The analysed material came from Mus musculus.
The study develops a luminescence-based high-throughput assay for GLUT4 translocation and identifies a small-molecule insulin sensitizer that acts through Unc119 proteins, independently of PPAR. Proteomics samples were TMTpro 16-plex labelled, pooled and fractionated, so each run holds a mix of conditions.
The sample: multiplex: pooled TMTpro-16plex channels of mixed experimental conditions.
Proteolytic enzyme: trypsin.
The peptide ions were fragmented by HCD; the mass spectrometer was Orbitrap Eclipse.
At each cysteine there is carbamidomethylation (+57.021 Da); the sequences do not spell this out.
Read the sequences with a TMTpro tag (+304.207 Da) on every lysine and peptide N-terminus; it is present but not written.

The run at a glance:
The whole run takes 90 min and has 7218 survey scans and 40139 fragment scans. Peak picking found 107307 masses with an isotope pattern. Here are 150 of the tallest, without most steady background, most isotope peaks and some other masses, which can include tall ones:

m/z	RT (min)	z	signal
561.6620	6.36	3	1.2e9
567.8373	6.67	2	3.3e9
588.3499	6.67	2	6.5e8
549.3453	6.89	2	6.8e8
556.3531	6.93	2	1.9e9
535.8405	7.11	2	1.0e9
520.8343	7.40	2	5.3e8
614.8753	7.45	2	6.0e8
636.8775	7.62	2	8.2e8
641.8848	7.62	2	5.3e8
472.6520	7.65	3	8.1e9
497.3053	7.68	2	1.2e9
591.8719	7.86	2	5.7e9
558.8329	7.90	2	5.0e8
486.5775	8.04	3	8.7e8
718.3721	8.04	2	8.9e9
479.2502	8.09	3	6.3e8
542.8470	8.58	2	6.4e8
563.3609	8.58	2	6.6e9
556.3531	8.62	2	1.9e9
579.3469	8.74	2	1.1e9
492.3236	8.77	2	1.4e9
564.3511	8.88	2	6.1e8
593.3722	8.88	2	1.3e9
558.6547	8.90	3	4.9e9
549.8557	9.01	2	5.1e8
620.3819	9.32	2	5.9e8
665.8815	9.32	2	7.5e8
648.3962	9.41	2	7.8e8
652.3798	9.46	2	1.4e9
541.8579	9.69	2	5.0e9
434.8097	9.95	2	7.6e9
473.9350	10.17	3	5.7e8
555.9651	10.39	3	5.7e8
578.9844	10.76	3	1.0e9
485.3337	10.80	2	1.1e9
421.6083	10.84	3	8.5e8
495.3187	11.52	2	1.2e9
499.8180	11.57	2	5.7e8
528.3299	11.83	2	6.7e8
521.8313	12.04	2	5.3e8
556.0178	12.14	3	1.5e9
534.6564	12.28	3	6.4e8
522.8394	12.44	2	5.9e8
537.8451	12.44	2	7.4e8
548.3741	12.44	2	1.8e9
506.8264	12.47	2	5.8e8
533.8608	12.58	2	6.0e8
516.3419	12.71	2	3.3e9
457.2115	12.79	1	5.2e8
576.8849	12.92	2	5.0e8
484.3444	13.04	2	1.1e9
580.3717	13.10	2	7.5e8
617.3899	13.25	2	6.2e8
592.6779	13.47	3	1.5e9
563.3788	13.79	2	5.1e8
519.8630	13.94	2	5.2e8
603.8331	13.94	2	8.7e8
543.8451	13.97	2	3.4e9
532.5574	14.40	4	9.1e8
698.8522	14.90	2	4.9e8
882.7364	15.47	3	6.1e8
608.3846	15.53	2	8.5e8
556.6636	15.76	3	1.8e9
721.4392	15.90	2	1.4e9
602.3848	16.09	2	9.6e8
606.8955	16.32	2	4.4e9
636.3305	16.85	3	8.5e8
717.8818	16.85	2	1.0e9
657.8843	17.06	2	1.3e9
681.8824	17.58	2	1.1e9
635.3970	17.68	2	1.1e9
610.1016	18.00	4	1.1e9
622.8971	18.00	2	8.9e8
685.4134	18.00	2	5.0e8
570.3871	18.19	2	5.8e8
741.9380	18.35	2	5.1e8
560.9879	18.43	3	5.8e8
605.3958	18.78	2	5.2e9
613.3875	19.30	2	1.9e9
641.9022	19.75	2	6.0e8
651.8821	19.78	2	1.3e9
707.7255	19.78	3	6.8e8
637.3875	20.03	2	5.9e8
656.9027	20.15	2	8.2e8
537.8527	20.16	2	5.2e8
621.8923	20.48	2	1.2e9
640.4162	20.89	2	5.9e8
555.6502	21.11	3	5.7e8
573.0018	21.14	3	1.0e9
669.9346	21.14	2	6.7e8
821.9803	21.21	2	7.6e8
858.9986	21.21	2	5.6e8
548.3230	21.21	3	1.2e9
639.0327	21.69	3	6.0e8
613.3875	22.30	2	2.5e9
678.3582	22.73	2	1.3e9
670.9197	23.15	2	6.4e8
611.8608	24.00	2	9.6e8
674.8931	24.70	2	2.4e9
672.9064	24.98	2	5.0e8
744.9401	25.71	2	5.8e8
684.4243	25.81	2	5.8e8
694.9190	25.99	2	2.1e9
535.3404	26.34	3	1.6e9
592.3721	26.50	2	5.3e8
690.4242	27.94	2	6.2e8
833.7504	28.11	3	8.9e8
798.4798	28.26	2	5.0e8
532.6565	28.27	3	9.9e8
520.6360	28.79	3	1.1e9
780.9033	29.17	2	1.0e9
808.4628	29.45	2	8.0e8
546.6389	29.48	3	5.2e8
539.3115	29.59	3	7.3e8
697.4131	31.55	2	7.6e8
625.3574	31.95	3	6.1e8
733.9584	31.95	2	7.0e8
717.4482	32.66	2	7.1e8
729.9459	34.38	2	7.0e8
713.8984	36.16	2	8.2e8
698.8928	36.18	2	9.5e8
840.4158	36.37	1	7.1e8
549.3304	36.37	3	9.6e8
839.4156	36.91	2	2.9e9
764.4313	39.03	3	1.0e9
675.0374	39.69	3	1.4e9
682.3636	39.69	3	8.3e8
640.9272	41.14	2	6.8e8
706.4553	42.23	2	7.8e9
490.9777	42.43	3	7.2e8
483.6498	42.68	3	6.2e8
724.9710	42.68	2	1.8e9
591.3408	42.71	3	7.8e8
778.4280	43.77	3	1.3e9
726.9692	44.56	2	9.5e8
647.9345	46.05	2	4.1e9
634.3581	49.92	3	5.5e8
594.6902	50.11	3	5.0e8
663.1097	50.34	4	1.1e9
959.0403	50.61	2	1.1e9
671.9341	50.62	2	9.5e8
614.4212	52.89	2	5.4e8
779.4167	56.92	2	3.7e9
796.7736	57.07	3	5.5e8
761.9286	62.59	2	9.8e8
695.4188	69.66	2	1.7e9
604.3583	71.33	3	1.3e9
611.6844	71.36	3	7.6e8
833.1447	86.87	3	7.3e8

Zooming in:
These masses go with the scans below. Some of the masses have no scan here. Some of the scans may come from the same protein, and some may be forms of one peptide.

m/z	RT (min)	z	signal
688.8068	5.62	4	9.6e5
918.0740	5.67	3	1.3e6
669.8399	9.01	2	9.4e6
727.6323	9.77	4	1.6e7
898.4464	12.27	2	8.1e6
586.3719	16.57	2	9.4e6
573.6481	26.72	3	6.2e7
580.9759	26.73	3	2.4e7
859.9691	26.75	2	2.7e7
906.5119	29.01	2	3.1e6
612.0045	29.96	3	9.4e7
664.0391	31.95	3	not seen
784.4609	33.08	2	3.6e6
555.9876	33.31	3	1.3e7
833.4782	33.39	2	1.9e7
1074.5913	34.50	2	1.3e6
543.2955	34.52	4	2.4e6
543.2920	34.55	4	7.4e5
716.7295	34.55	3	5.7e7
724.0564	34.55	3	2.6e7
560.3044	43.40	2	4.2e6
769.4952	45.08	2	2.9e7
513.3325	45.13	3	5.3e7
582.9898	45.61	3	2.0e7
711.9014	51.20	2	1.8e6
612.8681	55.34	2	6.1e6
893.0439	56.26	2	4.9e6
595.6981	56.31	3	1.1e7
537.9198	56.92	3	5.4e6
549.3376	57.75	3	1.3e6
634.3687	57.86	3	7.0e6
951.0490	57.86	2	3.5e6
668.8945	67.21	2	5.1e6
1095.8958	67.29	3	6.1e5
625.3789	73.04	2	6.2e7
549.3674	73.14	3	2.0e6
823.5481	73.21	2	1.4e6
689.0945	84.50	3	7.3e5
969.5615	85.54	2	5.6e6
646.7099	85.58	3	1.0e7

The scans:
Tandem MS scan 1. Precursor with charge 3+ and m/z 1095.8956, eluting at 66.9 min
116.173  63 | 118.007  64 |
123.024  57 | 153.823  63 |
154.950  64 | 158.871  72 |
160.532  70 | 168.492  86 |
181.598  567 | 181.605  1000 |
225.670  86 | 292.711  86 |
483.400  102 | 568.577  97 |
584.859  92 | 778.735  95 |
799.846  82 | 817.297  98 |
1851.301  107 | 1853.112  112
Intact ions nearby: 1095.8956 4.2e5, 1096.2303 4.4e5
Peak identities: no assignments
Candidates, best first: no reliable match

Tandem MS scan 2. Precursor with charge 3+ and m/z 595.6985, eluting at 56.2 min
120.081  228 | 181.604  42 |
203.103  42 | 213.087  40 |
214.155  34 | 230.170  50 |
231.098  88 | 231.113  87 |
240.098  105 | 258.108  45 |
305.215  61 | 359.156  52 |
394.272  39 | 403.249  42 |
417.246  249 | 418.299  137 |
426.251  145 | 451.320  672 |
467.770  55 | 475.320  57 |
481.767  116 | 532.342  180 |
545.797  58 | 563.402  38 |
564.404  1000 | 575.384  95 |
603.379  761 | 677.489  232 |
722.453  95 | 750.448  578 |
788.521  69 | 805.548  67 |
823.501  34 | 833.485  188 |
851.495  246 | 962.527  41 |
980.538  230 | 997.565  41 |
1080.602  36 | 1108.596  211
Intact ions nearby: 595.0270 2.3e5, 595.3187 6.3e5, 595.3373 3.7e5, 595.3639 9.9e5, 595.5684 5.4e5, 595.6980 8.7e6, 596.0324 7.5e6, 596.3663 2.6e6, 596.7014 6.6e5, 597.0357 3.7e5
Peak identities: 120.08 -> immonium F, 203.10 -> TE-CO internal, 213.09 -> TE-H2O internal, 231.10 -> TE internal, 240.10 -> EQ-H2O internal, 258.11 -> EQ internal, 305.22 -> whole tag, 359.16 -> TEQ internal, 418.30 -> b1, 451.32 -> y1, 475.32 -> b2, 532.34 -> b3, 564.40 -> y2, 575.38 -> a4, 603.38 -> b4, 677.49 -> y3, 722.45 -> a5, 750.45 -> b5, 788.52 -> y4-NH3, 805.55 -> y4, 823.50 -> a6, 833.49 -> b6-H2O, 851.50 -> b6, 962.53 -> b7-H2O, 980.54 -> b7, 1080.60 -> a8, 1108.60 -> b8
Candidates, best first:
1. IGGAFTEQILK, firm, 99%

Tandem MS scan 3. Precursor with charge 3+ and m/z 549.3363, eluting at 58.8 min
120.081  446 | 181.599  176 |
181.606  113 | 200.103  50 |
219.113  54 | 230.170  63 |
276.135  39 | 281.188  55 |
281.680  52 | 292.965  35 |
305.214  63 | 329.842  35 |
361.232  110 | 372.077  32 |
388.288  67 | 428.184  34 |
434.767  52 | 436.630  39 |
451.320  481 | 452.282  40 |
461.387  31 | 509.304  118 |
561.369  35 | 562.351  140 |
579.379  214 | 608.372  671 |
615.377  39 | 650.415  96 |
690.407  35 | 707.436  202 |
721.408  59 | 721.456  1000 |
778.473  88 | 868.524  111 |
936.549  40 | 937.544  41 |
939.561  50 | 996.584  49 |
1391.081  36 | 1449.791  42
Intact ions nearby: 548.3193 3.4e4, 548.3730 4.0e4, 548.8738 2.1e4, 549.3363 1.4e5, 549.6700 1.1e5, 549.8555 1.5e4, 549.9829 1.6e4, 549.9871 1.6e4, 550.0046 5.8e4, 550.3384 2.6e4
Peak identities: 120.08 -> immonium F, 200.10 -> AQ internal, 219.11 -> FA internal, 276.14 -> FAG internal, 281.68 -> y2-NH3(2+), 305.21 -> whole tag, 451.32 -> y1, 452.28 -> b1, 509.30 -> b2, 561.37 -> y2-H2O, 562.35 -> y2-NH3, 579.38 -> y2, 608.37 -> b3, 650.42 -> y3, 690.41 -> y4-NH3, 707.44 -> y4, 721.46 -> b4, 778.47 -> y5, 868.52 -> b5, 939.56 -> b6, 996.58 -> b7
Candidates, best first:
1. FGVIFAGAQK, firm, 99%

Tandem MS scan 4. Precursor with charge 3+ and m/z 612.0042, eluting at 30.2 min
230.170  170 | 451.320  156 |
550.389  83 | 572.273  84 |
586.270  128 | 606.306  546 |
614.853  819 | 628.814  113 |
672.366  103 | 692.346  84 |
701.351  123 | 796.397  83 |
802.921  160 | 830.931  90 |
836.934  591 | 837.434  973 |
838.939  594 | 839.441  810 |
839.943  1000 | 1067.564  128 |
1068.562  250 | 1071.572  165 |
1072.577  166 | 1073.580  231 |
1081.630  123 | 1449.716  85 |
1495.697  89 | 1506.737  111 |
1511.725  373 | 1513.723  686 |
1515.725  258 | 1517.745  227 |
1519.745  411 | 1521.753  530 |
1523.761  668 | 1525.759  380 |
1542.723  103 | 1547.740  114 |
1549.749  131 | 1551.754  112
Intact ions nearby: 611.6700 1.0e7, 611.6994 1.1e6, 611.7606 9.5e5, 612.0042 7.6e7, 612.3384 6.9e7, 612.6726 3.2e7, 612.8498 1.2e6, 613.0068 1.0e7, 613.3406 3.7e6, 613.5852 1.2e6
Peak identities: no assignments
Candidates, best first: no confident match

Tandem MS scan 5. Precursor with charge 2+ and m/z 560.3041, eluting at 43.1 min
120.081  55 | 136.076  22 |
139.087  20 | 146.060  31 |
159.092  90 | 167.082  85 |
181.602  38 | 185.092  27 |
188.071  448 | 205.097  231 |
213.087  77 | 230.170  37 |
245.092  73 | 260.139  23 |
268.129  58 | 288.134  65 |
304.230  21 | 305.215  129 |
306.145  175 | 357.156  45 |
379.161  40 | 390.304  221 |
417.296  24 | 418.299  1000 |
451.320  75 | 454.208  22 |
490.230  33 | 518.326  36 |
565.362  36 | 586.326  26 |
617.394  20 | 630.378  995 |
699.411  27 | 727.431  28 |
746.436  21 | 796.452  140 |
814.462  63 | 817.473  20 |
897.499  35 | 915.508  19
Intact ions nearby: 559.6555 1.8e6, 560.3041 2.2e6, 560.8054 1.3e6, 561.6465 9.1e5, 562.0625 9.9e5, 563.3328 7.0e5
Peak identities: 159.09 -> immonium W, 167.08 -> PS-H2O internal, 185.09 -> PS internal, 205.10 -> y1, 213.09 -> PD internal, 288.13 -> y2-H2O, 305.22 -> whole tag, 306.15 -> y2, 390.30 -> a1, 418.30 -> b1, 490.23 -> y4, 630.38 -> b3, 727.43 -> b4, 796.45 -> b5-H2O, 814.46 -> b5, 897.50 -> b6-H2O, 915.51 -> b6
Candidates, best first:
1. IPDPSTW, firm, 98%

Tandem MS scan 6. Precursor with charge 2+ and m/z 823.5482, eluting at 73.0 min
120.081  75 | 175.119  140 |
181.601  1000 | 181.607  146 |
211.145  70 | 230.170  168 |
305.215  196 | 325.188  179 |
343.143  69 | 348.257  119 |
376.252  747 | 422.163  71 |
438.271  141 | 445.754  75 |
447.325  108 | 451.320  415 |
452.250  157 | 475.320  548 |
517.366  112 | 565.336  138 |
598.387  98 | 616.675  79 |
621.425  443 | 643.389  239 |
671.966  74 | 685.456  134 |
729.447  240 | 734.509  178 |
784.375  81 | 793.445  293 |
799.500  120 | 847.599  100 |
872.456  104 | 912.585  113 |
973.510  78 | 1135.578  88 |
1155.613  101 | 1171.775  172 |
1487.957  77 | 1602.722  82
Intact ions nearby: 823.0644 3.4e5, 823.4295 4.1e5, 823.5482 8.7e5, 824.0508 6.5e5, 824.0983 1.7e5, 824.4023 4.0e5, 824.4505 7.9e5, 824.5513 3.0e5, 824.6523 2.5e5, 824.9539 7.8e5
Peak identities: 211.15 -> PL internal, 305.22 -> whole tag, 325.19 -> PLN internal, 348.26 -> a1, 376.25 -> b1, 438.27 -> PLNL internal, 447.33 -> a2, 451.32 -> y1, 475.32 -> b2, 621.43 -> y3, 685.46 -> b4, 734.51 -> y4, 799.50 -> b5, 847.60 -> y5, 912.59 -> b6, 1171.78 -> y8
Candidates, best first:
1. AVPLNLIGLK, firm, 99%

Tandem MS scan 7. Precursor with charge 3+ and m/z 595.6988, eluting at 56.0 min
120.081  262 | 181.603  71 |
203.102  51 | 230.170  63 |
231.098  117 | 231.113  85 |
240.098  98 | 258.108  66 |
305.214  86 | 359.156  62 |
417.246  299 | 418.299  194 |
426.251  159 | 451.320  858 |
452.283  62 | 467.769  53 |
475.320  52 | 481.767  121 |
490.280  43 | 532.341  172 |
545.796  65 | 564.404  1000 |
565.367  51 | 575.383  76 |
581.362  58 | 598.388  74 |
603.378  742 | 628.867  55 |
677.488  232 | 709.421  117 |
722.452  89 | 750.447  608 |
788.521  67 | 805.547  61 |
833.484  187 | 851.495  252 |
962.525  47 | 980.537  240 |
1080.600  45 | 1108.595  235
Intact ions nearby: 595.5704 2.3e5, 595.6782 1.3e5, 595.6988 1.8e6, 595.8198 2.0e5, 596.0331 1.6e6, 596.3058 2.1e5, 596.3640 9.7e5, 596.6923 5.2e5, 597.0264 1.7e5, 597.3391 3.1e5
Same precursor as scan 2 and at about the same time. Shared peaks include that scan's b5, b6, b7, b8, y1, y2, y3 and y4.
Peak identities: 120.08 -> immonium F, 203.10 -> TE-CO internal, 231.10 -> TE internal, 240.10 -> EQ-H2O internal, 258.11 -> EQ internal, 305.21 -> whole tag, 359.16 -> TEQ internal, 418.30 -> b1, 451.32 -> y1, 475.32 -> b2, 532.34 -> b3, 564.40 -> y2, 575.38 -> a4, 603.38 -> b4, 677.49 -> y3, 722.45 -> a5, 750.45 -> b5, 788.52 -> y4-NH3, 805.55 -> y4, 833.48 -> b6-H2O, 851.50 -> b6, 962.53 -> b7-H2O, 980.54 -> b7, 1080.60 -> a8, 1108.60 -> b8
Candidates, best first:
1. IGGAFTEQILK, firm, 99%

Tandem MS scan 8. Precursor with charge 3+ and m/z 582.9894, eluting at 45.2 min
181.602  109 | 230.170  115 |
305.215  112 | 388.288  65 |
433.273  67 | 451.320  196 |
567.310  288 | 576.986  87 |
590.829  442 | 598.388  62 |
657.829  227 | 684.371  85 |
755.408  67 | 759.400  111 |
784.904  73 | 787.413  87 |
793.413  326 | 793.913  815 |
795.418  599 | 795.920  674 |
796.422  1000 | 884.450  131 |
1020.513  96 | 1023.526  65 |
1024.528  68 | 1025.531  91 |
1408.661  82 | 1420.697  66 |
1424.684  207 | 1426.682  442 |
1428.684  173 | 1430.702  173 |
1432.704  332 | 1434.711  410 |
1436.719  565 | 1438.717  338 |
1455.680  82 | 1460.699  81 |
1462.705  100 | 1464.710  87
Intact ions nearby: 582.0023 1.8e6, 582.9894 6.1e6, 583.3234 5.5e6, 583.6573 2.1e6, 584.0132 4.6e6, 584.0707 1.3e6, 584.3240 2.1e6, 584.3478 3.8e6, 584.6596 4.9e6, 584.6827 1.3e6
Peak identities: no assignments
Candidates, best first: no reliable match

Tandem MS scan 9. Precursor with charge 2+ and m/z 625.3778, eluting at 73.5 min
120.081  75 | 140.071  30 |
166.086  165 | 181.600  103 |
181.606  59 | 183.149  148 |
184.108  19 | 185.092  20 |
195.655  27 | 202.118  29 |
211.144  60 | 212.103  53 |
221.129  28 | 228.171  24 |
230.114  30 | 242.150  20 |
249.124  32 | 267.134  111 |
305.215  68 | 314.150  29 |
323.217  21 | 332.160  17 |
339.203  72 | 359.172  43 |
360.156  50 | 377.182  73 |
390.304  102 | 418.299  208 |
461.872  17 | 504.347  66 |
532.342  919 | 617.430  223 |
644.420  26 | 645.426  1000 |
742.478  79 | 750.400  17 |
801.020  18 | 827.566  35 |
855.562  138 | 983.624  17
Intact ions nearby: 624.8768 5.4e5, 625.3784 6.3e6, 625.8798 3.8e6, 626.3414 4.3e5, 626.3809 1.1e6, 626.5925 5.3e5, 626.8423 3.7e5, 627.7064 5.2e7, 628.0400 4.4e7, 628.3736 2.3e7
Peak identities: 120.08 -> immonium F, 166.09 -> y1, 183.15 -> LP-CO internal, 202.12 -> QT-CO internal, 211.14 -> LP internal, 212.10 -> QT-H2O internal, 230.11 -> QT internal, 242.15 -> IQ internal, 249.12 -> y2-H2O, 267.13 -> y2, 305.22 -> whole tag, 339.20 -> PIQ internal, 377.18 -> y3-H2O, 390.30 -> a1, 418.30 -> b1, 504.35 -> a2, 532.34 -> b2, 617.43 -> a3, 645.43 -> b3, 742.48 -> b4, 827.57 -> a5, 855.56 -> b5, 983.62 -> b6
Candidates, best first:
1. INLPIQTF, firm, 99%

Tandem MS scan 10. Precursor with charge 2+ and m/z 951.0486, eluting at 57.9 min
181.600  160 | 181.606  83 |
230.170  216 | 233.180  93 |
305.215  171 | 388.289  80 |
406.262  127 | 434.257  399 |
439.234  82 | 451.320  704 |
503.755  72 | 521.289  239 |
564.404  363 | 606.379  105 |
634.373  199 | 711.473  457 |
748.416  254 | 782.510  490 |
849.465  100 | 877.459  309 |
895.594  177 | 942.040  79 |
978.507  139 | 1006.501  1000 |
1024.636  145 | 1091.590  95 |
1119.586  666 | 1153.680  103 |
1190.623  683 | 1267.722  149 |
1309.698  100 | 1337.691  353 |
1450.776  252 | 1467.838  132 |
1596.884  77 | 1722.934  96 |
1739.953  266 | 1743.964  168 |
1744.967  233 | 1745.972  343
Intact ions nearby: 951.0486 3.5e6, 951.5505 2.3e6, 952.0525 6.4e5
Peak identities: 305.22 -> whole tag, 406.26 -> a1, 434.26 -> b1, 451.32 -> y1, 521.29 -> b2, 564.40 -> y2, 606.38 -> a3, 634.37 -> b3, 711.47 -> y3, 748.42 -> b4, 782.51 -> y4, 849.47 -> a5, 877.46 -> b5, 895.59 -> y5, 942.04 -> precursor-H2O(2+), 978.51 -> a6, 1006.50 -> b6, 1024.64 -> y6, 1091.59 -> a7, 1119.59 -> b7, 1153.68 -> y7, 1190.62 -> b8, 1267.72 -> y8, 1309.70 -> a9, 1337.69 -> b9, 1450.78 -> b10, 1467.84 -> y10
Candidates, best first:
1. ESLNEEIAFLK, firm, 99%

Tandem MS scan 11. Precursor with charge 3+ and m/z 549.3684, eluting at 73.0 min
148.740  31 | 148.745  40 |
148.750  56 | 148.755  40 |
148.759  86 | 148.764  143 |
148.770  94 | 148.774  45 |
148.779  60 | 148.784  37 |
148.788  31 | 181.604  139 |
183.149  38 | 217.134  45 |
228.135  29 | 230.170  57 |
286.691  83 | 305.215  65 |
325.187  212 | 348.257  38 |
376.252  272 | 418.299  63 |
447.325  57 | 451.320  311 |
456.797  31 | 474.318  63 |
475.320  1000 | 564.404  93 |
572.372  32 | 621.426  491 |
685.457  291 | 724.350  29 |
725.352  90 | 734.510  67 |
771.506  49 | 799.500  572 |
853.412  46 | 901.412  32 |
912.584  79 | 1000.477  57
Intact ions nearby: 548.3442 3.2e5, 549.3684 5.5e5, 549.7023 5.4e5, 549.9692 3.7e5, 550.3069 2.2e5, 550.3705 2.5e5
The same neutral mass as scan 6, in a different charge state and at about the same time. Shared peaks include scan 6's b1, b2, b4, b5, b6, y1, y3 and y4.
Peak identities: 228.14 -> LN internal, 305.22 -> whole tag, 325.19 -> PLN internal, 348.26 -> a1, 376.25 -> b1, 447.33 -> a2, 451.32 -> y1, 475.32 -> b2, 564.40 -> y2, 572.37 -> b3, 621.43 -> y3, 685.46 -> b4, 734.51 -> y4, 771.51 -> a5, 799.50 -> b5, 912.58 -> b6
Candidates, best first:
1. AVPLNLIGLK, firm, 99%

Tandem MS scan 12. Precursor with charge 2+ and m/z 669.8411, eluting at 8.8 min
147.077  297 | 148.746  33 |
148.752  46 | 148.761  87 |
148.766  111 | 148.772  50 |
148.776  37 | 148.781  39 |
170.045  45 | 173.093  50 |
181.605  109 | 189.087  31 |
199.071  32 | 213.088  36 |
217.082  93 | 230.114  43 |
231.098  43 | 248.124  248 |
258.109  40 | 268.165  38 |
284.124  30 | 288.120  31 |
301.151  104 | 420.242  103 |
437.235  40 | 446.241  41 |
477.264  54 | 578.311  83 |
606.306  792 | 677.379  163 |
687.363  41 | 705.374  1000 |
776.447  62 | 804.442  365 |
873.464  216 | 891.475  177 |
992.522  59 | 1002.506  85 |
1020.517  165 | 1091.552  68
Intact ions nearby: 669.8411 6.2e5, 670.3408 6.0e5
Peak identities: 147.08 -> y1, 173.09 -> AT internal, 189.09 -> SE-CO internal, 199.07 -> SE-H2O internal, 217.08 -> SE internal, 230.11 -> y2-H2O, 231.10 -> y2-NH3, 248.12 -> y2, 288.12 -> SEA internal, 301.15 -> y3-H2O, 420.24 -> b1, 477.26 -> b2, 578.31 -> a3, 606.31 -> b3, 677.38 -> a4, 687.36 -> b4-H2O, 705.37 -> b4, 776.45 -> a5, 804.44 -> b5, 873.46 -> b6-H2O, 891.48 -> b6, 992.52 -> a7, 1002.51 -> b7-H2O, 1020.52 -> b7, 1091.55 -> b8
Candidates, best first:
1. DGEVVSEATQ, firm, 99%

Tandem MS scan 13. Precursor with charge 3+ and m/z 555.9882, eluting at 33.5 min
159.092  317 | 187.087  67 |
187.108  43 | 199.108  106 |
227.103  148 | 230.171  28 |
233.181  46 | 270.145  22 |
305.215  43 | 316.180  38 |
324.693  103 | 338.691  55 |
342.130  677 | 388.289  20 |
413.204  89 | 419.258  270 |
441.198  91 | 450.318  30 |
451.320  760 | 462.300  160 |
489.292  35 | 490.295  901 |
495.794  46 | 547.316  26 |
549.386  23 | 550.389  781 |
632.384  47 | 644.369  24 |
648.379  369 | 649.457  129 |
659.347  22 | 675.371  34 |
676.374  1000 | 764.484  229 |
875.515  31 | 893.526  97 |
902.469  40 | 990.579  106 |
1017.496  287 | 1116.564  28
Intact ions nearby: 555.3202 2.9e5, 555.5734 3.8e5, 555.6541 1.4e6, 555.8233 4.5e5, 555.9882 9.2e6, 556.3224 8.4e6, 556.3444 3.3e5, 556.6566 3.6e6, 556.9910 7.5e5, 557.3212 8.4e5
Peak identities: 159.09 -> immonium W, 199.11 -> PE-CO internal, 227.10 -> PE internal, 305.22 -> whole tag, 342.13 -> PED internal, 419.26 -> b1, 441.20 -> PEDV internal, 451.32 -> y1, 462.30 -> a2, 490.30 -> b2, 495.79 -> y6(2+), 550.39 -> y2, 648.38 -> a3, 649.46 -> y3, 659.35 -> b3-NH3, 676.37 -> b3, 764.48 -> y4, 875.52 -> y5-H2O, 893.53 -> y5, 902.47 -> b5, 990.58 -> y6, 1017.50 -> b6, 1116.56 -> b7
Candidates, best first:
1. NAWPEDVVK, firm, 99%

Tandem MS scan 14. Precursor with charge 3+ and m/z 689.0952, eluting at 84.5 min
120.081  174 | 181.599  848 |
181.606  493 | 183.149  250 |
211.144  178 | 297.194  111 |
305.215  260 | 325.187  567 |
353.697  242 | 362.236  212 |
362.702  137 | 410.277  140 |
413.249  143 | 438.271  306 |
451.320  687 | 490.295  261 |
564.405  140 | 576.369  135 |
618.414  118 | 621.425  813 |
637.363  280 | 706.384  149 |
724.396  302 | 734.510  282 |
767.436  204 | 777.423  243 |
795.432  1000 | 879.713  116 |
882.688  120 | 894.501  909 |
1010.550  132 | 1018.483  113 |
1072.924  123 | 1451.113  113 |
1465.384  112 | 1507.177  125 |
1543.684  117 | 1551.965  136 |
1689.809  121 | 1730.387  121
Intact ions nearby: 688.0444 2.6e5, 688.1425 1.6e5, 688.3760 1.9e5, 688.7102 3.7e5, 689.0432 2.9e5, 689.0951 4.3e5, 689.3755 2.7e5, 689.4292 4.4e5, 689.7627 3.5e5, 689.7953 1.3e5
Against scan 11, the neutral mass is about 419.18 Da heavier. Recurring here: that scan's y1, y2, y3 and y4. Moved by the same mass: that scan's b1 to 795.43 (b5 here), b2 to 894.50 (b6 here).
Peak identities: 120.08 -> immonium F, 183.15 -> PL-CO internal, 211.14 -> PL internal, 305.22 -> whole tag, 325.19 -> PLN internal, 362.24 -> b1, 438.27 -> PLNL internal, 451.32 -> y1, 490.30 -> b2, 564.41 -> y2, 621.43 -> y3, 637.36 -> b3, 706.38 -> b4-H2O, 724.40 -> b4, 734.51 -> y4, 767.44 -> a5, 777.42 -> b5-H2O, 795.43 -> b5, 894.50 -> b6
Candidates, best first:
1. GQFSAVPLNLIGLK, firm, 99%

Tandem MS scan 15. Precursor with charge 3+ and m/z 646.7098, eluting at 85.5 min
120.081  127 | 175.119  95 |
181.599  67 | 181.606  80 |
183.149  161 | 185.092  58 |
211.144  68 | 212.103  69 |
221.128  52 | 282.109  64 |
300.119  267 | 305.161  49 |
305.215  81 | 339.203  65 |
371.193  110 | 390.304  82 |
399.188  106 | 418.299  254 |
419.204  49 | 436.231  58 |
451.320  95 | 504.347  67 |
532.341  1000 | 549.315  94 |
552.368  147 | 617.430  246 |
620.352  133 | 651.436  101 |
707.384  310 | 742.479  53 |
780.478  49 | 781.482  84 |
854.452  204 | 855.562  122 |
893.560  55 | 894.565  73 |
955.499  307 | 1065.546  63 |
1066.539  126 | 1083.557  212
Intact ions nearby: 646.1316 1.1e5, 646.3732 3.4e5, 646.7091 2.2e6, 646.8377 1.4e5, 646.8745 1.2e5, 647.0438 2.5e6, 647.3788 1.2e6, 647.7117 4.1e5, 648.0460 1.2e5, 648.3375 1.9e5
Compared with scan 9, this peptide measures about 688.37 Da heavier. The peaks in common include that scan's b1, b2, b4 and b5. Moved by the same mass: scan 9's y1 to 854.45 (y7 here), y2 to 955.50 (y8 here).
Peak identities: 120.08 -> immonium F, 175.12 -> y1, 183.15 -> LP-CO internal, 211.14 -> LP internal, 305.16 -> y2-NH3, 305.22 -> whole tag, 339.20 -> PIQ internal, 390.30 -> a1, 418.30 -> b1, 419.20 -> y3-NH3, 436.23 -> y3, 504.35 -> a2, 532.34 -> b2, 549.32 -> y4, 617.43 -> a3, 620.35 -> y5, 707.38 -> y6, 742.48 -> b4, 854.45 -> y7, 855.56 -> b5, 955.50 -> y8, 1065.55 -> y9-H2O, 1066.54 -> y9-NH3, 1083.56 -> y9
Candidates, best first:
1. INLPIQTFSALNFR, firm, 99%

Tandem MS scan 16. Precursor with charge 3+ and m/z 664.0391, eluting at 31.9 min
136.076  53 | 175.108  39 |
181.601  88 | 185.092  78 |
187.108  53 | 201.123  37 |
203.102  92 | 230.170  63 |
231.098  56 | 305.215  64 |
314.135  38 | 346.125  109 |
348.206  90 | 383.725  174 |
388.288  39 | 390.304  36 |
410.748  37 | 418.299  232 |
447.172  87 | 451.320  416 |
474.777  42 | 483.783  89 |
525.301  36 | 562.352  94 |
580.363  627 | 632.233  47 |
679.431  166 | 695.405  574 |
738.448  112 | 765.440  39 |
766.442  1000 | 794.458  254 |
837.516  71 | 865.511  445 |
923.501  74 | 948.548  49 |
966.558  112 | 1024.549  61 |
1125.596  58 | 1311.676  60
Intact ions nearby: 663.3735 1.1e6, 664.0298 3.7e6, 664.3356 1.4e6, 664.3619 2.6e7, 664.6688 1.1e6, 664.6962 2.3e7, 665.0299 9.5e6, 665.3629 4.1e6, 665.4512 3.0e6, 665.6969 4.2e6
Peak identities: 136.08 -> immonium Y, 175.11 -> TT-CO internal, 185.09 -> TT-H2O internal, 201.12 -> VT internal, 203.10 -> TT internal, 231.10 -> TE internal, 305.22 -> whole tag, 346.13 -> TED internal, 390.30 -> a1, 418.30 -> b1, 447.17 -> TTED internal, 451.32 -> y1, 562.35 -> y2-H2O, 580.36 -> y2, 679.43 -> y3, 695.41 -> b3, 738.45 -> a4, 766.44 -> b4, 794.46 -> y4, 837.52 -> a5, 865.51 -> b5, 923.50 -> y5, 948.55 -> b6-H2O, 966.56 -> b6, 1024.55 -> y6, 1125.60 -> y7, 1311.68 -> b9
Candidates, best first:
1. LYNAVTTEDVEK, firm, 99%

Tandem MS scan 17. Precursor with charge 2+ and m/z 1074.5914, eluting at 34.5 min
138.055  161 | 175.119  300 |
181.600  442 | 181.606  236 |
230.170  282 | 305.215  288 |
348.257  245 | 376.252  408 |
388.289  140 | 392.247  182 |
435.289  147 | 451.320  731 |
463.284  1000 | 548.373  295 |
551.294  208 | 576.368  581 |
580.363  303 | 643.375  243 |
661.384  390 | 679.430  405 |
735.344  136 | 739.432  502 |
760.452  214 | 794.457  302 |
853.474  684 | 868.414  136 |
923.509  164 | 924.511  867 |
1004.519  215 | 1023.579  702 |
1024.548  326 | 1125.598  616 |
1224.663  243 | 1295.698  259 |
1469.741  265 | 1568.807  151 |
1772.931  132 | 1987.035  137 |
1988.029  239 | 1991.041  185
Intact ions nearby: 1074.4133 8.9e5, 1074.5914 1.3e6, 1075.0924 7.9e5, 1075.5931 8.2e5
Against scan 16, this peptide measures about 158.07 Da heavier. The peaks in common include that scan's y1, y2, y3, y4, y5, y6 and y7. Moved by the same mass: that scan's b1 to 576.37 (b3 here), b3 to 853.47 (b5 here), b4 to 924.51 (b6 here), b5 to 1023.58 (b7 here), b9 to 1469.74 (b11 here).
Peak identities: 305.22 -> whole tag, 348.26 -> a1, 376.25 -> b1, 435.29 -> a2, 451.32 -> y1, 463.28 -> b2, 548.37 -> a3, 576.37 -> b3, 580.36 -> y2, 679.43 -> y3, 739.43 -> b4, 794.46 -> y4, 853.47 -> b5, 923.51 -> y5, 924.51 -> b6, 1023.58 -> b7, 1024.55 -> y6, 1125.60 -> y7, 1224.66 -> y8, 1295.70 -> y9, 1469.74 -> b11, 1568.81 -> b12, 1772.93 -> y13
Candidates, best first:
1. ASLYNAVTTEDVEK, firm, 99%

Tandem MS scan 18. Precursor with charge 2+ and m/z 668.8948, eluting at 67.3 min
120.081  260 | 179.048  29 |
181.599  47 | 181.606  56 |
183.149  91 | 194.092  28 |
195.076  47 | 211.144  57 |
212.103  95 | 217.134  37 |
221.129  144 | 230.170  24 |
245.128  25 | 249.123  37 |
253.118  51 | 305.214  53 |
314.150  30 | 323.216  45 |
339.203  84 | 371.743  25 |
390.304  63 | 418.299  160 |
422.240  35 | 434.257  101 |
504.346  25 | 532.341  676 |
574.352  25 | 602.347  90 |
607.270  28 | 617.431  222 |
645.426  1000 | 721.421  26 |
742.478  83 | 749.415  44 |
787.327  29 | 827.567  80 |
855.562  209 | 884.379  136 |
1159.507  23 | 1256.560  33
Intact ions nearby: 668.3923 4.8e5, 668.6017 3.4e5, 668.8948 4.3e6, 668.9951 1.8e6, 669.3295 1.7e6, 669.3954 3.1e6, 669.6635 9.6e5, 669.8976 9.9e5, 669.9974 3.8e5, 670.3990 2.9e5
Against scan 9, the neutral mass is about 87.03 Da heavier. Recurring here: that scan's b1, b2, b3, b4 and b5. Shifted by that mass: scan 9's y1 to 253.12 (y2 here).
Peak identities: 120.08 -> immonium F, 183.15 -> LP-CO internal, 211.14 -> LP internal, 221.13 -> TF-CO internal, 249.12 -> TF internal, 253.12 -> y2, 305.21 -> whole tag, 339.20 -> PIQ internal, 390.30 -> a1, 418.30 -> b1, 504.35 -> a2, 532.34 -> b2, 617.43 -> a3, 645.43 -> b3, 742.48 -> b4, 827.57 -> a5, 855.56 -> b5
Candidates, best first:
1. INLPIQTFS, firm, 99%

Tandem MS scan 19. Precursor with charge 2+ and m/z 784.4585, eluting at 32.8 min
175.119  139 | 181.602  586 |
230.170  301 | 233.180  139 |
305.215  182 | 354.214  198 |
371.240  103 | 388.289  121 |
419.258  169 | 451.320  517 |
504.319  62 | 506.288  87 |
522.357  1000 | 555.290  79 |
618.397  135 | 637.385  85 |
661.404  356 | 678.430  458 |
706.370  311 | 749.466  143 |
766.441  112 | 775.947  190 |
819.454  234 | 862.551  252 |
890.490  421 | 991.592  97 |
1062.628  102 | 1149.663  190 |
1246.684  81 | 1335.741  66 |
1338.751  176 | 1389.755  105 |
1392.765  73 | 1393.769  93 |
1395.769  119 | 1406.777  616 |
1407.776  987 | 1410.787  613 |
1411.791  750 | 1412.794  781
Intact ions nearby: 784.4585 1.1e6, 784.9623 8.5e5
Peak identities: 175.12 -> y1, 305.22 -> whole tag, 354.21 -> y3-NH3, 371.24 -> y3, 419.26 -> b1, 504.32 -> PPLPV internal, 506.29 -> b2, 661.40 -> y6-NH3, 678.43 -> y6, 706.37 -> b4, 749.47 -> y7, 775.95 -> precursor-NH3(2+), 819.45 -> b5, 862.55 -> y8, 890.49 -> b6, 991.59 -> y9, 1062.63 -> y10, 1149.66 -> y11
Candidates, best first:
1. NSAEIAPPLPVR, firm, 99%

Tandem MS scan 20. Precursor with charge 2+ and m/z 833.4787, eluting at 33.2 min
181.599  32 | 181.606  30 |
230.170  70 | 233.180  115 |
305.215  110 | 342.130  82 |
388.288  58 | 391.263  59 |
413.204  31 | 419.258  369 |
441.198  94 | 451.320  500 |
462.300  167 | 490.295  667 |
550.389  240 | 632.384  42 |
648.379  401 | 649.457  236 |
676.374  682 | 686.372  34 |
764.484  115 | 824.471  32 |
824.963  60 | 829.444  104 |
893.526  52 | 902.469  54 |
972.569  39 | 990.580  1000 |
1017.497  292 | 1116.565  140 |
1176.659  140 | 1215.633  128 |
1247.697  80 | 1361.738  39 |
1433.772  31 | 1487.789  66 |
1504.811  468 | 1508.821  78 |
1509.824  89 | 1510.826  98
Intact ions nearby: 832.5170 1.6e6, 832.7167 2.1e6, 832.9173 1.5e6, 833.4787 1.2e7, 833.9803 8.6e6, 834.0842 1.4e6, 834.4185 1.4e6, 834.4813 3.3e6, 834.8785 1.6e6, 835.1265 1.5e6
The same neutral mass as scan 13, at another charge and at about the same time. Shared peaks include that scan's b6, b7, y1, y2, y3, y4, y5 and y6.
Peak identities: 305.22 -> whole tag, 342.13 -> PED internal, 391.26 -> a1, 419.26 -> b1, 441.20 -> PEDV internal, 451.32 -> y1, 462.30 -> a2, 490.30 -> b2, 550.39 -> y2, 648.38 -> a3, 649.46 -> y3, 676.37 -> b3, 764.48 -> y4, 824.47 -> precursor-H2O(2+), 824.96 -> precursor-NH3(2+), 893.53 -> y5, 902.47 -> b5, 972.57 -> y6-H2O, 990.58 -> y6, 1017.50 -> b6, 1116.57 -> b7, 1176.66 -> y7, 1215.63 -> b8, 1247.70 -> y8
Candidates, best first:
1. NAWPEDVVK, firm, 99%

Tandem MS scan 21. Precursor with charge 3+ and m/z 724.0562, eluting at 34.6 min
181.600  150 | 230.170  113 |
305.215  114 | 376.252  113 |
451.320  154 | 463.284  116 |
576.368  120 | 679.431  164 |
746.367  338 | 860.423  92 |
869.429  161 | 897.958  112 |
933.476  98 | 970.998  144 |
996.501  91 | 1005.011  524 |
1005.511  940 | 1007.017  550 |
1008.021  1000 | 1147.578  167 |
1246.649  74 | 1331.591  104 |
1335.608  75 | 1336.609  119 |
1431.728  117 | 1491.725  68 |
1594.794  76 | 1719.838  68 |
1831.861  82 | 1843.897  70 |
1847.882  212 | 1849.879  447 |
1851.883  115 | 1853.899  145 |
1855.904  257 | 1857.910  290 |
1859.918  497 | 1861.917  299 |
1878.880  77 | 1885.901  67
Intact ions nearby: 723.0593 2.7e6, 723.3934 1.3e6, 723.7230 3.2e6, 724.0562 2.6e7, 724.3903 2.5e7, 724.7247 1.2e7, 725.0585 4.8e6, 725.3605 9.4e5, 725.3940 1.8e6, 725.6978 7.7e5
Against scan 17, this peptide measures about 21.98 Da heavier. The peaks in common include that scan's b1, b2, b3, y1 and y3. Moved by the same mass: scan 17's b11 to 1491.73, y7 to 1147.58, y8 to 1246.65.
Peak identities: 305.22 -> whole tag, 376.25 -> b1, 451.32 -> y1, 463.28 -> b2, 576.37 -> b3, 679.43 -> y3, 897.96 -> y13(2+), 1147.58 -> y7, 1246.65 -> y8, 1431.73 -> y10, 1491.73 -> b11, 1594.79 -> y11, 1719.84 -> b13
Candidates, best first:
1. ASLYNAVTTEDVEK, carrying a sodium ion in place of a proton (+21.982 Da) at an undetermined site, good, 90%

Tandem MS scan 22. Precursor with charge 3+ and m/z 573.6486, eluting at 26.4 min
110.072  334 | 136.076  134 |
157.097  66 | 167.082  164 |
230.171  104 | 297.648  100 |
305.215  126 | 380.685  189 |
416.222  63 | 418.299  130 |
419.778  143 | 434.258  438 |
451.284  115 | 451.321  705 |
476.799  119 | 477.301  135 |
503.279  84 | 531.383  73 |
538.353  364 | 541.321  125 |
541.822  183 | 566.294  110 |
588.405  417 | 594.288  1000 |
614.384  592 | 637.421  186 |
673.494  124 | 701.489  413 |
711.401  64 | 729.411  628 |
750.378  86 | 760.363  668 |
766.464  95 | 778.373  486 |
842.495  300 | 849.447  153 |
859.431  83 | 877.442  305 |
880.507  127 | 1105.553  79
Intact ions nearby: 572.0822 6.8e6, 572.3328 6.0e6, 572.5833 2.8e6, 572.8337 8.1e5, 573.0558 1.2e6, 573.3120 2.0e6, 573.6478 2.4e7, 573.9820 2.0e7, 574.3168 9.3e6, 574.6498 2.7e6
Peak identities: 136.08 -> immonium Y, 305.22 -> whole tag, 434.26 -> b1, 451.32 -> y1, 566.29 -> a2, 594.29 -> b2, 614.38 -> y2, 711.40 -> y3-H2O, 729.41 -> y3, 750.38 -> a4, 760.36 -> b4-H2O, 778.37 -> b4, 842.50 -> y4, 849.45 -> a5, 859.43 -> b5-H2O, 877.44 -> b5, 1105.55 -> b7
Candidates, best first:
1. ECPSVLDYK, firm, 99%

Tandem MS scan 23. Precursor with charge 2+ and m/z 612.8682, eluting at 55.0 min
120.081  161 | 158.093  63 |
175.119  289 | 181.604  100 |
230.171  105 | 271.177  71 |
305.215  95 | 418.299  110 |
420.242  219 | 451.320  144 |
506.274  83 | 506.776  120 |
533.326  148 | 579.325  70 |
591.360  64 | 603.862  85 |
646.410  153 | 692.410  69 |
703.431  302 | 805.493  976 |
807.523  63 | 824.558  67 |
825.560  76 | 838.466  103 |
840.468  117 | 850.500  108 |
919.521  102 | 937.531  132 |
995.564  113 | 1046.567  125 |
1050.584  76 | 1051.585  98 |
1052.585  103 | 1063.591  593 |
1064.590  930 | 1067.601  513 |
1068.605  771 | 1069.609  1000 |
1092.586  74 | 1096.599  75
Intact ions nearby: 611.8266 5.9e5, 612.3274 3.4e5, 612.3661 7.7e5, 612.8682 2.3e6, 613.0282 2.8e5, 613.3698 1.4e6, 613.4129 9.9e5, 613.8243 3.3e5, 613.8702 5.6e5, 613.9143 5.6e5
Peak identities: 120.08 -> immonium F, 158.09 -> y1-NH3, 175.12 -> y1, 271.18 -> y2-NH3, 305.22 -> whole tag, 420.24 -> b1, 533.33 -> b2, 579.33 -> y5, 603.86 -> precursor-H2O(2+), 646.41 -> b3, 692.41 -> y6, 703.43 -> b4, 805.49 -> y7, 850.50 -> b5, 919.52 -> b6-H2O, 937.53 -> b6
Candidates, best first:
1. DLLGFSLR, firm, 99%

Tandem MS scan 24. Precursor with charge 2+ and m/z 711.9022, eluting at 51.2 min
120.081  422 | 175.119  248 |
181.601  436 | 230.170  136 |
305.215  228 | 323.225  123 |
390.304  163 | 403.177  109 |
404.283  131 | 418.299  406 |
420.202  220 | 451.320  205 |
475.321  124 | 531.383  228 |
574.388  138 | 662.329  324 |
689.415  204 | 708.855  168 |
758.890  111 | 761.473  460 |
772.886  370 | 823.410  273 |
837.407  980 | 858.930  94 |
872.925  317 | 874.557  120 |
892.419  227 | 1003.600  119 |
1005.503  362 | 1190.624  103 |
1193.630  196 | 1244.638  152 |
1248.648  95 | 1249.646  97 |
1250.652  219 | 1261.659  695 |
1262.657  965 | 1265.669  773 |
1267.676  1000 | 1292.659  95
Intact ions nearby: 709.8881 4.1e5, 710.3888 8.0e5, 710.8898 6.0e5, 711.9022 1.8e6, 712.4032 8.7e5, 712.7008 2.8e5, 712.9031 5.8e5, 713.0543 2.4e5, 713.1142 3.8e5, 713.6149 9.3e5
Peak identities: 175.12 -> y1, 305.22 -> whole tag, 390.30 -> a1, 403.18 -> y3-NH3, 418.30 -> b1, 420.20 -> y3, 531.38 -> b2, 662.33 -> y5, 761.47 -> b4, 874.56 -> b5, 892.42 -> y7, 1003.60 -> b6, 1005.50 -> y8
Candidates, best first:
1. LITEIENMR, firm, 99%

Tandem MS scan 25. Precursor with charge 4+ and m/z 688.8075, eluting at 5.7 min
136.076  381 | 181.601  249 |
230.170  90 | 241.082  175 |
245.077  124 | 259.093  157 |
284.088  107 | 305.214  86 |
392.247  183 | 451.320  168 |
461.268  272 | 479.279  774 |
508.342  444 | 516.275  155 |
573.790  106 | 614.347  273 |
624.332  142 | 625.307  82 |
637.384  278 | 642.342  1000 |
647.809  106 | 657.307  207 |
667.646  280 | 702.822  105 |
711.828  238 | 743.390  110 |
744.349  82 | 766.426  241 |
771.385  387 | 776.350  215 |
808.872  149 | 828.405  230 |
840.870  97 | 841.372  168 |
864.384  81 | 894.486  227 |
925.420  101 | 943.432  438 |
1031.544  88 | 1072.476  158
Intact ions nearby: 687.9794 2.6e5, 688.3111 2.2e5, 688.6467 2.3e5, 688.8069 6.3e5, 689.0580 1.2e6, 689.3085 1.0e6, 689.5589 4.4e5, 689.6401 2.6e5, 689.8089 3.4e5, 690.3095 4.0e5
Peak identities: 136.08 -> immonium Y, 241.08 -> EE-H2O internal, 245.08 -> DE internal, 259.09 -> EE internal, 305.21 -> whole tag, 392.25 -> b1, 451.32 -> y1, 461.27 -> b2-H2O, 479.28 -> b2, 508.34 -> y2, 516.28 -> y6(2+), 573.79 -> y7(2+), 614.35 -> a3, 624.33 -> b3-H2O, 637.38 -> y3, 642.34 -> b3, 702.82 -> y9-H2O(2+), 711.83 -> y9(2+), 743.39 -> a4, 744.35 -> y10-CH4SO(2+), 766.43 -> y4, 771.39 -> b4, 776.35 -> y10(2+), 808.87 -> y11-CH4SO(2+), 828.41 -> b5, 840.87 -> y11(2+), 841.37 -> y11(2+) isotope, 894.49 -> y5, 925.42 -> b6-H2O, 943.43 -> b6, 1031.54 -> y6, 1072.48 -> b7
Candidates, best first:
1. SSYEGDEEEEM[Oxidation]DHQEEGK, firm, 99%

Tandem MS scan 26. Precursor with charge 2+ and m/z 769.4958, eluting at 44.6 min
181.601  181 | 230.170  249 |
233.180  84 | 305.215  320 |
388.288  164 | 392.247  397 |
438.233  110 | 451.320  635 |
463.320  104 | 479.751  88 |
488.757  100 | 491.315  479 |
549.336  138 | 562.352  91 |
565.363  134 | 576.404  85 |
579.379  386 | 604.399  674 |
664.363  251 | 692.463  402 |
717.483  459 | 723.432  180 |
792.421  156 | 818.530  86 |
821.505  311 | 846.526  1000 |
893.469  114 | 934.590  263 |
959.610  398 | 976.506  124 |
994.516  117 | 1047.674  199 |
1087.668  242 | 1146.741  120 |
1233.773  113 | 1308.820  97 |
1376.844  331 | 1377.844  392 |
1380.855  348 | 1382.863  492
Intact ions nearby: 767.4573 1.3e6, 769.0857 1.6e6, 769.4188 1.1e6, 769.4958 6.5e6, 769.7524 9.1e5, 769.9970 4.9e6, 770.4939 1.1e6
Peak identities: 305.22 -> whole tag, 392.25 -> b1, 451.32 -> y1, 463.32 -> a2, 491.32 -> b2, 562.35 -> y2-NH3, 565.36 -> y7-NH3(2+), 576.40 -> a3, 579.38 -> y2, 604.40 -> b3, 692.46 -> y3, 717.48 -> b4, 818.53 -> a5, 821.51 -> y4, 846.53 -> b5, 934.59 -> y5, 959.61 -> b6, 1047.67 -> y6, 1087.67 -> b7, 1146.74 -> y7
Candidates, best first:
1. SVLLEIQK, firm, 99%

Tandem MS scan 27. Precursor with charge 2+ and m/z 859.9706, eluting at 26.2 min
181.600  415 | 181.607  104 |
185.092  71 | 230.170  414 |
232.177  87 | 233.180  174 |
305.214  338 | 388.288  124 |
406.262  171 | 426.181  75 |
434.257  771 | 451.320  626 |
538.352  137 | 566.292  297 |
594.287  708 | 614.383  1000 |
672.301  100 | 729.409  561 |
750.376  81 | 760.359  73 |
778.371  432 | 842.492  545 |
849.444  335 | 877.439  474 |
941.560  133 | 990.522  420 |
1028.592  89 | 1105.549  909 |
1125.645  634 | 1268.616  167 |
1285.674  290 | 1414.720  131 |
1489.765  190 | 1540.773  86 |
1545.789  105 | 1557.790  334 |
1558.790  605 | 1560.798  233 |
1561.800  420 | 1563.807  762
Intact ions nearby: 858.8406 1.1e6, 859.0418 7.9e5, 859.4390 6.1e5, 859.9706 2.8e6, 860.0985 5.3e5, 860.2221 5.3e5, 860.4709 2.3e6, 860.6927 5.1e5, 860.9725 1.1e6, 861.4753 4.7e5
The same neutral mass as scan 22, in a different charge state and at about the same time. The peaks in common include that scan's b2, b4, b5, b7, y1, y2, y3 and y4.
Peak identities: 185.09 -> PS internal, 305.21 -> whole tag, 406.26 -> a1, 434.26 -> b1, 451.32 -> y1, 566.29 -> a2, 594.29 -> b2, 614.38 -> y2, 729.41 -> y3, 750.38 -> a4, 760.36 -> b4-H2O, 778.37 -> b4, 842.49 -> y4, 849.44 -> a5, 877.44 -> b5, 941.56 -> y5, 990.52 -> b6, 1028.59 -> y6, 1105.55 -> b7, 1125.65 -> y7, 1268.62 -> b8, 1285.67 -> y8
Candidates, best first:
1. ECPSVLDYK, firm, 99%

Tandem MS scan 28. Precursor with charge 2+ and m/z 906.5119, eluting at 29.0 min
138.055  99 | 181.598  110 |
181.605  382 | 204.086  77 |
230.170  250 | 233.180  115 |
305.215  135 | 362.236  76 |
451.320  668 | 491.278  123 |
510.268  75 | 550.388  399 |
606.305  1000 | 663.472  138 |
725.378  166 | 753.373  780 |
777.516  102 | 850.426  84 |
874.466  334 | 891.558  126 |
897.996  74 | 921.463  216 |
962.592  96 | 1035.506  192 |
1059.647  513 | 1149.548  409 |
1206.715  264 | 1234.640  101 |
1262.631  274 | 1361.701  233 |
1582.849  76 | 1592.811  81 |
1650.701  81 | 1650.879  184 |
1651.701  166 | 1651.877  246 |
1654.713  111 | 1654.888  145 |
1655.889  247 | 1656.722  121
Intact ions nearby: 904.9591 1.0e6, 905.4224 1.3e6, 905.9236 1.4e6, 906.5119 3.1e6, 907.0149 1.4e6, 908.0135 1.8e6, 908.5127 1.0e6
Peak identities: 305.22 -> whole tag, 362.24 -> b1, 451.32 -> y1, 491.28 -> b2, 510.27 -> PANNI internal, 550.39 -> y2, 606.31 -> b3, 663.47 -> y3, 725.38 -> a4, 753.37 -> b4, 777.52 -> y4, 850.43 -> b5, 891.56 -> y5, 898.00 -> precursor-NH3(2+), 921.46 -> b6, 962.59 -> y6, 1035.51 -> b7, 1059.65 -> y7, 1149.55 -> b8, 1206.72 -> y8, 1234.64 -> a9, 1262.63 -> b9, 1361.70 -> b10
Candidates, best first:
1. GEDFPANNIVK, firm, 99%

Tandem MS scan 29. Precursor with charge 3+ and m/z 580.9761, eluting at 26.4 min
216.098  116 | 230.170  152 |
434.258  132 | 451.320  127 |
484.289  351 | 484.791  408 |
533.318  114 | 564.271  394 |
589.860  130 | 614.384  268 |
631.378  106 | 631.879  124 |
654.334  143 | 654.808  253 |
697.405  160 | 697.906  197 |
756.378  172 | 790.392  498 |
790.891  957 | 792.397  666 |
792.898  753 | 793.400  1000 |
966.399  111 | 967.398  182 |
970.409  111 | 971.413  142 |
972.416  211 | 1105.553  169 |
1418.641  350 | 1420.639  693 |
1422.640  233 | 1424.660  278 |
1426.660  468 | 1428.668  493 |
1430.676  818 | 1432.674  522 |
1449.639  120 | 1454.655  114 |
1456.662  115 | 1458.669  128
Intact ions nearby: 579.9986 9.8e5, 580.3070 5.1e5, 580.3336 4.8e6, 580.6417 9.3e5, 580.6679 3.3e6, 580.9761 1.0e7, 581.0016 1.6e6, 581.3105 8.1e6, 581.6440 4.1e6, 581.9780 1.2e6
Peak identities: no assignments
Candidates, best first: unknown

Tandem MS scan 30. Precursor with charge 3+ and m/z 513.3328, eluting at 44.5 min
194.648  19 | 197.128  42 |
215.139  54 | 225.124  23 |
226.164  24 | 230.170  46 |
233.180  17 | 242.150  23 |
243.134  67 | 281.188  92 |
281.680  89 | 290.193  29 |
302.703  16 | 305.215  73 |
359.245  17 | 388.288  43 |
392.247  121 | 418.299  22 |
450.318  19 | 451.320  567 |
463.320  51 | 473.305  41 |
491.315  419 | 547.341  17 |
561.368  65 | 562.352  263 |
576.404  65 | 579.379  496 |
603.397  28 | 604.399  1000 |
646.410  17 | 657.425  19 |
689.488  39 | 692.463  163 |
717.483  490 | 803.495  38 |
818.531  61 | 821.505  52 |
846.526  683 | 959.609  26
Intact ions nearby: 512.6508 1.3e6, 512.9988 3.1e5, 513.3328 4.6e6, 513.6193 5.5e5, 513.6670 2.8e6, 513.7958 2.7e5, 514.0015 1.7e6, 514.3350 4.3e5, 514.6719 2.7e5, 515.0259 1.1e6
Same neutral mass as scan 26, at another charge and at about the same time. Recurring here: that scan's b3, b4, b5, b6, y1, y2, y3 and y4.
Peak identities: 215.14 -> LE-CO internal, 225.12 -> LE-H2O internal, 226.16 -> y1(2+), 242.15 -> IQ internal, 243.13 -> LE internal, 281.68 -> y2-NH3(2+), 290.19 -> y2(2+), 305.22 -> whole tag, 392.25 -> b1, 451.32 -> y1, 463.32 -> a2, 473.31 -> b2-H2O, 491.32 -> b2, 561.37 -> y2-H2O, 562.35 -> y2-NH3, 576.40 -> a3, 579.38 -> y2, 604.40 -> b3, 689.49 -> a4, 692.46 -> y3, 717.48 -> b4, 803.50 -> y4-H2O, 818.53 -> a5, 821.51 -> y4, 846.53 -> b5, 959.61 -> b6
Candidates, best first:
1. SVLLEIQK, firm, 99%

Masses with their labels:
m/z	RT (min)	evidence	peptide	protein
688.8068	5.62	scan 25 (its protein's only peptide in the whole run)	SSYEGDEEEEM[Oxidation]DHQEEGK	Usp4 (rests on one peptide)
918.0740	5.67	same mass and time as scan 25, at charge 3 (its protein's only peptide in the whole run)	SSYEGDEEEEM[Oxidation]DHQEEGK	Usp4 (rests on one peptide)
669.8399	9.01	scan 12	DGEVVSEATQ	Des
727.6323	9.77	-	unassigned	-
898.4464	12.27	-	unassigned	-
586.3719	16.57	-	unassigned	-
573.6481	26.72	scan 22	ECPSVLDYK	Psat1
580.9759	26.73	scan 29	unassigned	-
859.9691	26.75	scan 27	ECPSVLDYK	Psat1
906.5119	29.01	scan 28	GEDFPANNIVK	Ssr1
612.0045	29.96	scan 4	unassigned	-
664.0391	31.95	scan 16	LYNAVTTEDVEK	Psat1
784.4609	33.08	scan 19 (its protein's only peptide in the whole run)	NSAEIAPPLPVR	Dock5 (rests on one peptide)
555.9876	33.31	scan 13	NAWPEDVVK	Me1
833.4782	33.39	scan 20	NAWPEDVVK	Me1
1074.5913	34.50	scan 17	ASLYNAVTTEDVEK	Psat1
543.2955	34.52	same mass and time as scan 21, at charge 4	ASLYNAVTTEDVEK and a sodium ion in place of a proton (+21.982 Da), position not fixed by the fragments	Psat1
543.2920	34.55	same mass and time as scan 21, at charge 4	ASLYNAVTTEDVEK with a sodium ion in place of a proton (+21.982 Da); the site is not settled	Psat1
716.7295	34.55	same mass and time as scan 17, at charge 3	ASLYNAVTTEDVEK	Psat1
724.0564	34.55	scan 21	ASLYNAVTTEDVEK with a sodium ion in place of a proton (+21.982 Da); the site is not settled	Psat1
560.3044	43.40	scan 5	IPDPSTW	Psat1
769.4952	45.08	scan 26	SVLLEIQK	Psat1
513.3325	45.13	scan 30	SVLLEIQK	Psat1
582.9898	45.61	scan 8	unassigned	-
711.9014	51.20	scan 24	LITEIENMR	Prpf39
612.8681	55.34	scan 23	DLLGFSLR	Psat1
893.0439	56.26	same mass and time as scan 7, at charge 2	IGGAFTEQILK	Me1
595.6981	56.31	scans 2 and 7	IGGAFTEQILK	Me1
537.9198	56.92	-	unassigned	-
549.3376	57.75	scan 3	FGVIFAGAQK	Psat1
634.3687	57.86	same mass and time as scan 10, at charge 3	ESLNEEIAFLK	Des
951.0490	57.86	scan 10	ESLNEEIAFLK	Des
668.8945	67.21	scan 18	INLPIQTFS	Des
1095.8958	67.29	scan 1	unassigned	-
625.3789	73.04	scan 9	INLPIQTF	Des
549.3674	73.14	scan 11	AVPLNLIGLK	Psat1
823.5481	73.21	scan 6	AVPLNLIGLK	Psat1
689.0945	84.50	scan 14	GQFSAVPLNLIGLK	Psat1
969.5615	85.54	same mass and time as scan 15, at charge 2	INLPIQTFSALNFR	Des
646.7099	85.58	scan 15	INLPIQTFSALNFR	Des

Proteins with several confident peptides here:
- Scans 2, 7, 13 and 20: 2 peptides of NADP-dependent malic enzyme (Me1, P06801). These scans cover residues 138-146 and 382-392 of its 572 residues.
- Scans 3, 5, 6, 11, 14, 16, 17, 21, 22, 23, 26, 27 and 30: 9 peptides of Phosphoserine aminotransferase (Psat1, Q99K85). These scans cover residues 20-27, 81-94, 134-140, 191-200, 215-231 and 343-356 of its 370 residues.
- Scans 9, 10, 12, 15 and 18: 5 peptides of Desmin (Des, P31001). These scans cover residues 229-239, 415-428 and 454-463 of its 469 residues.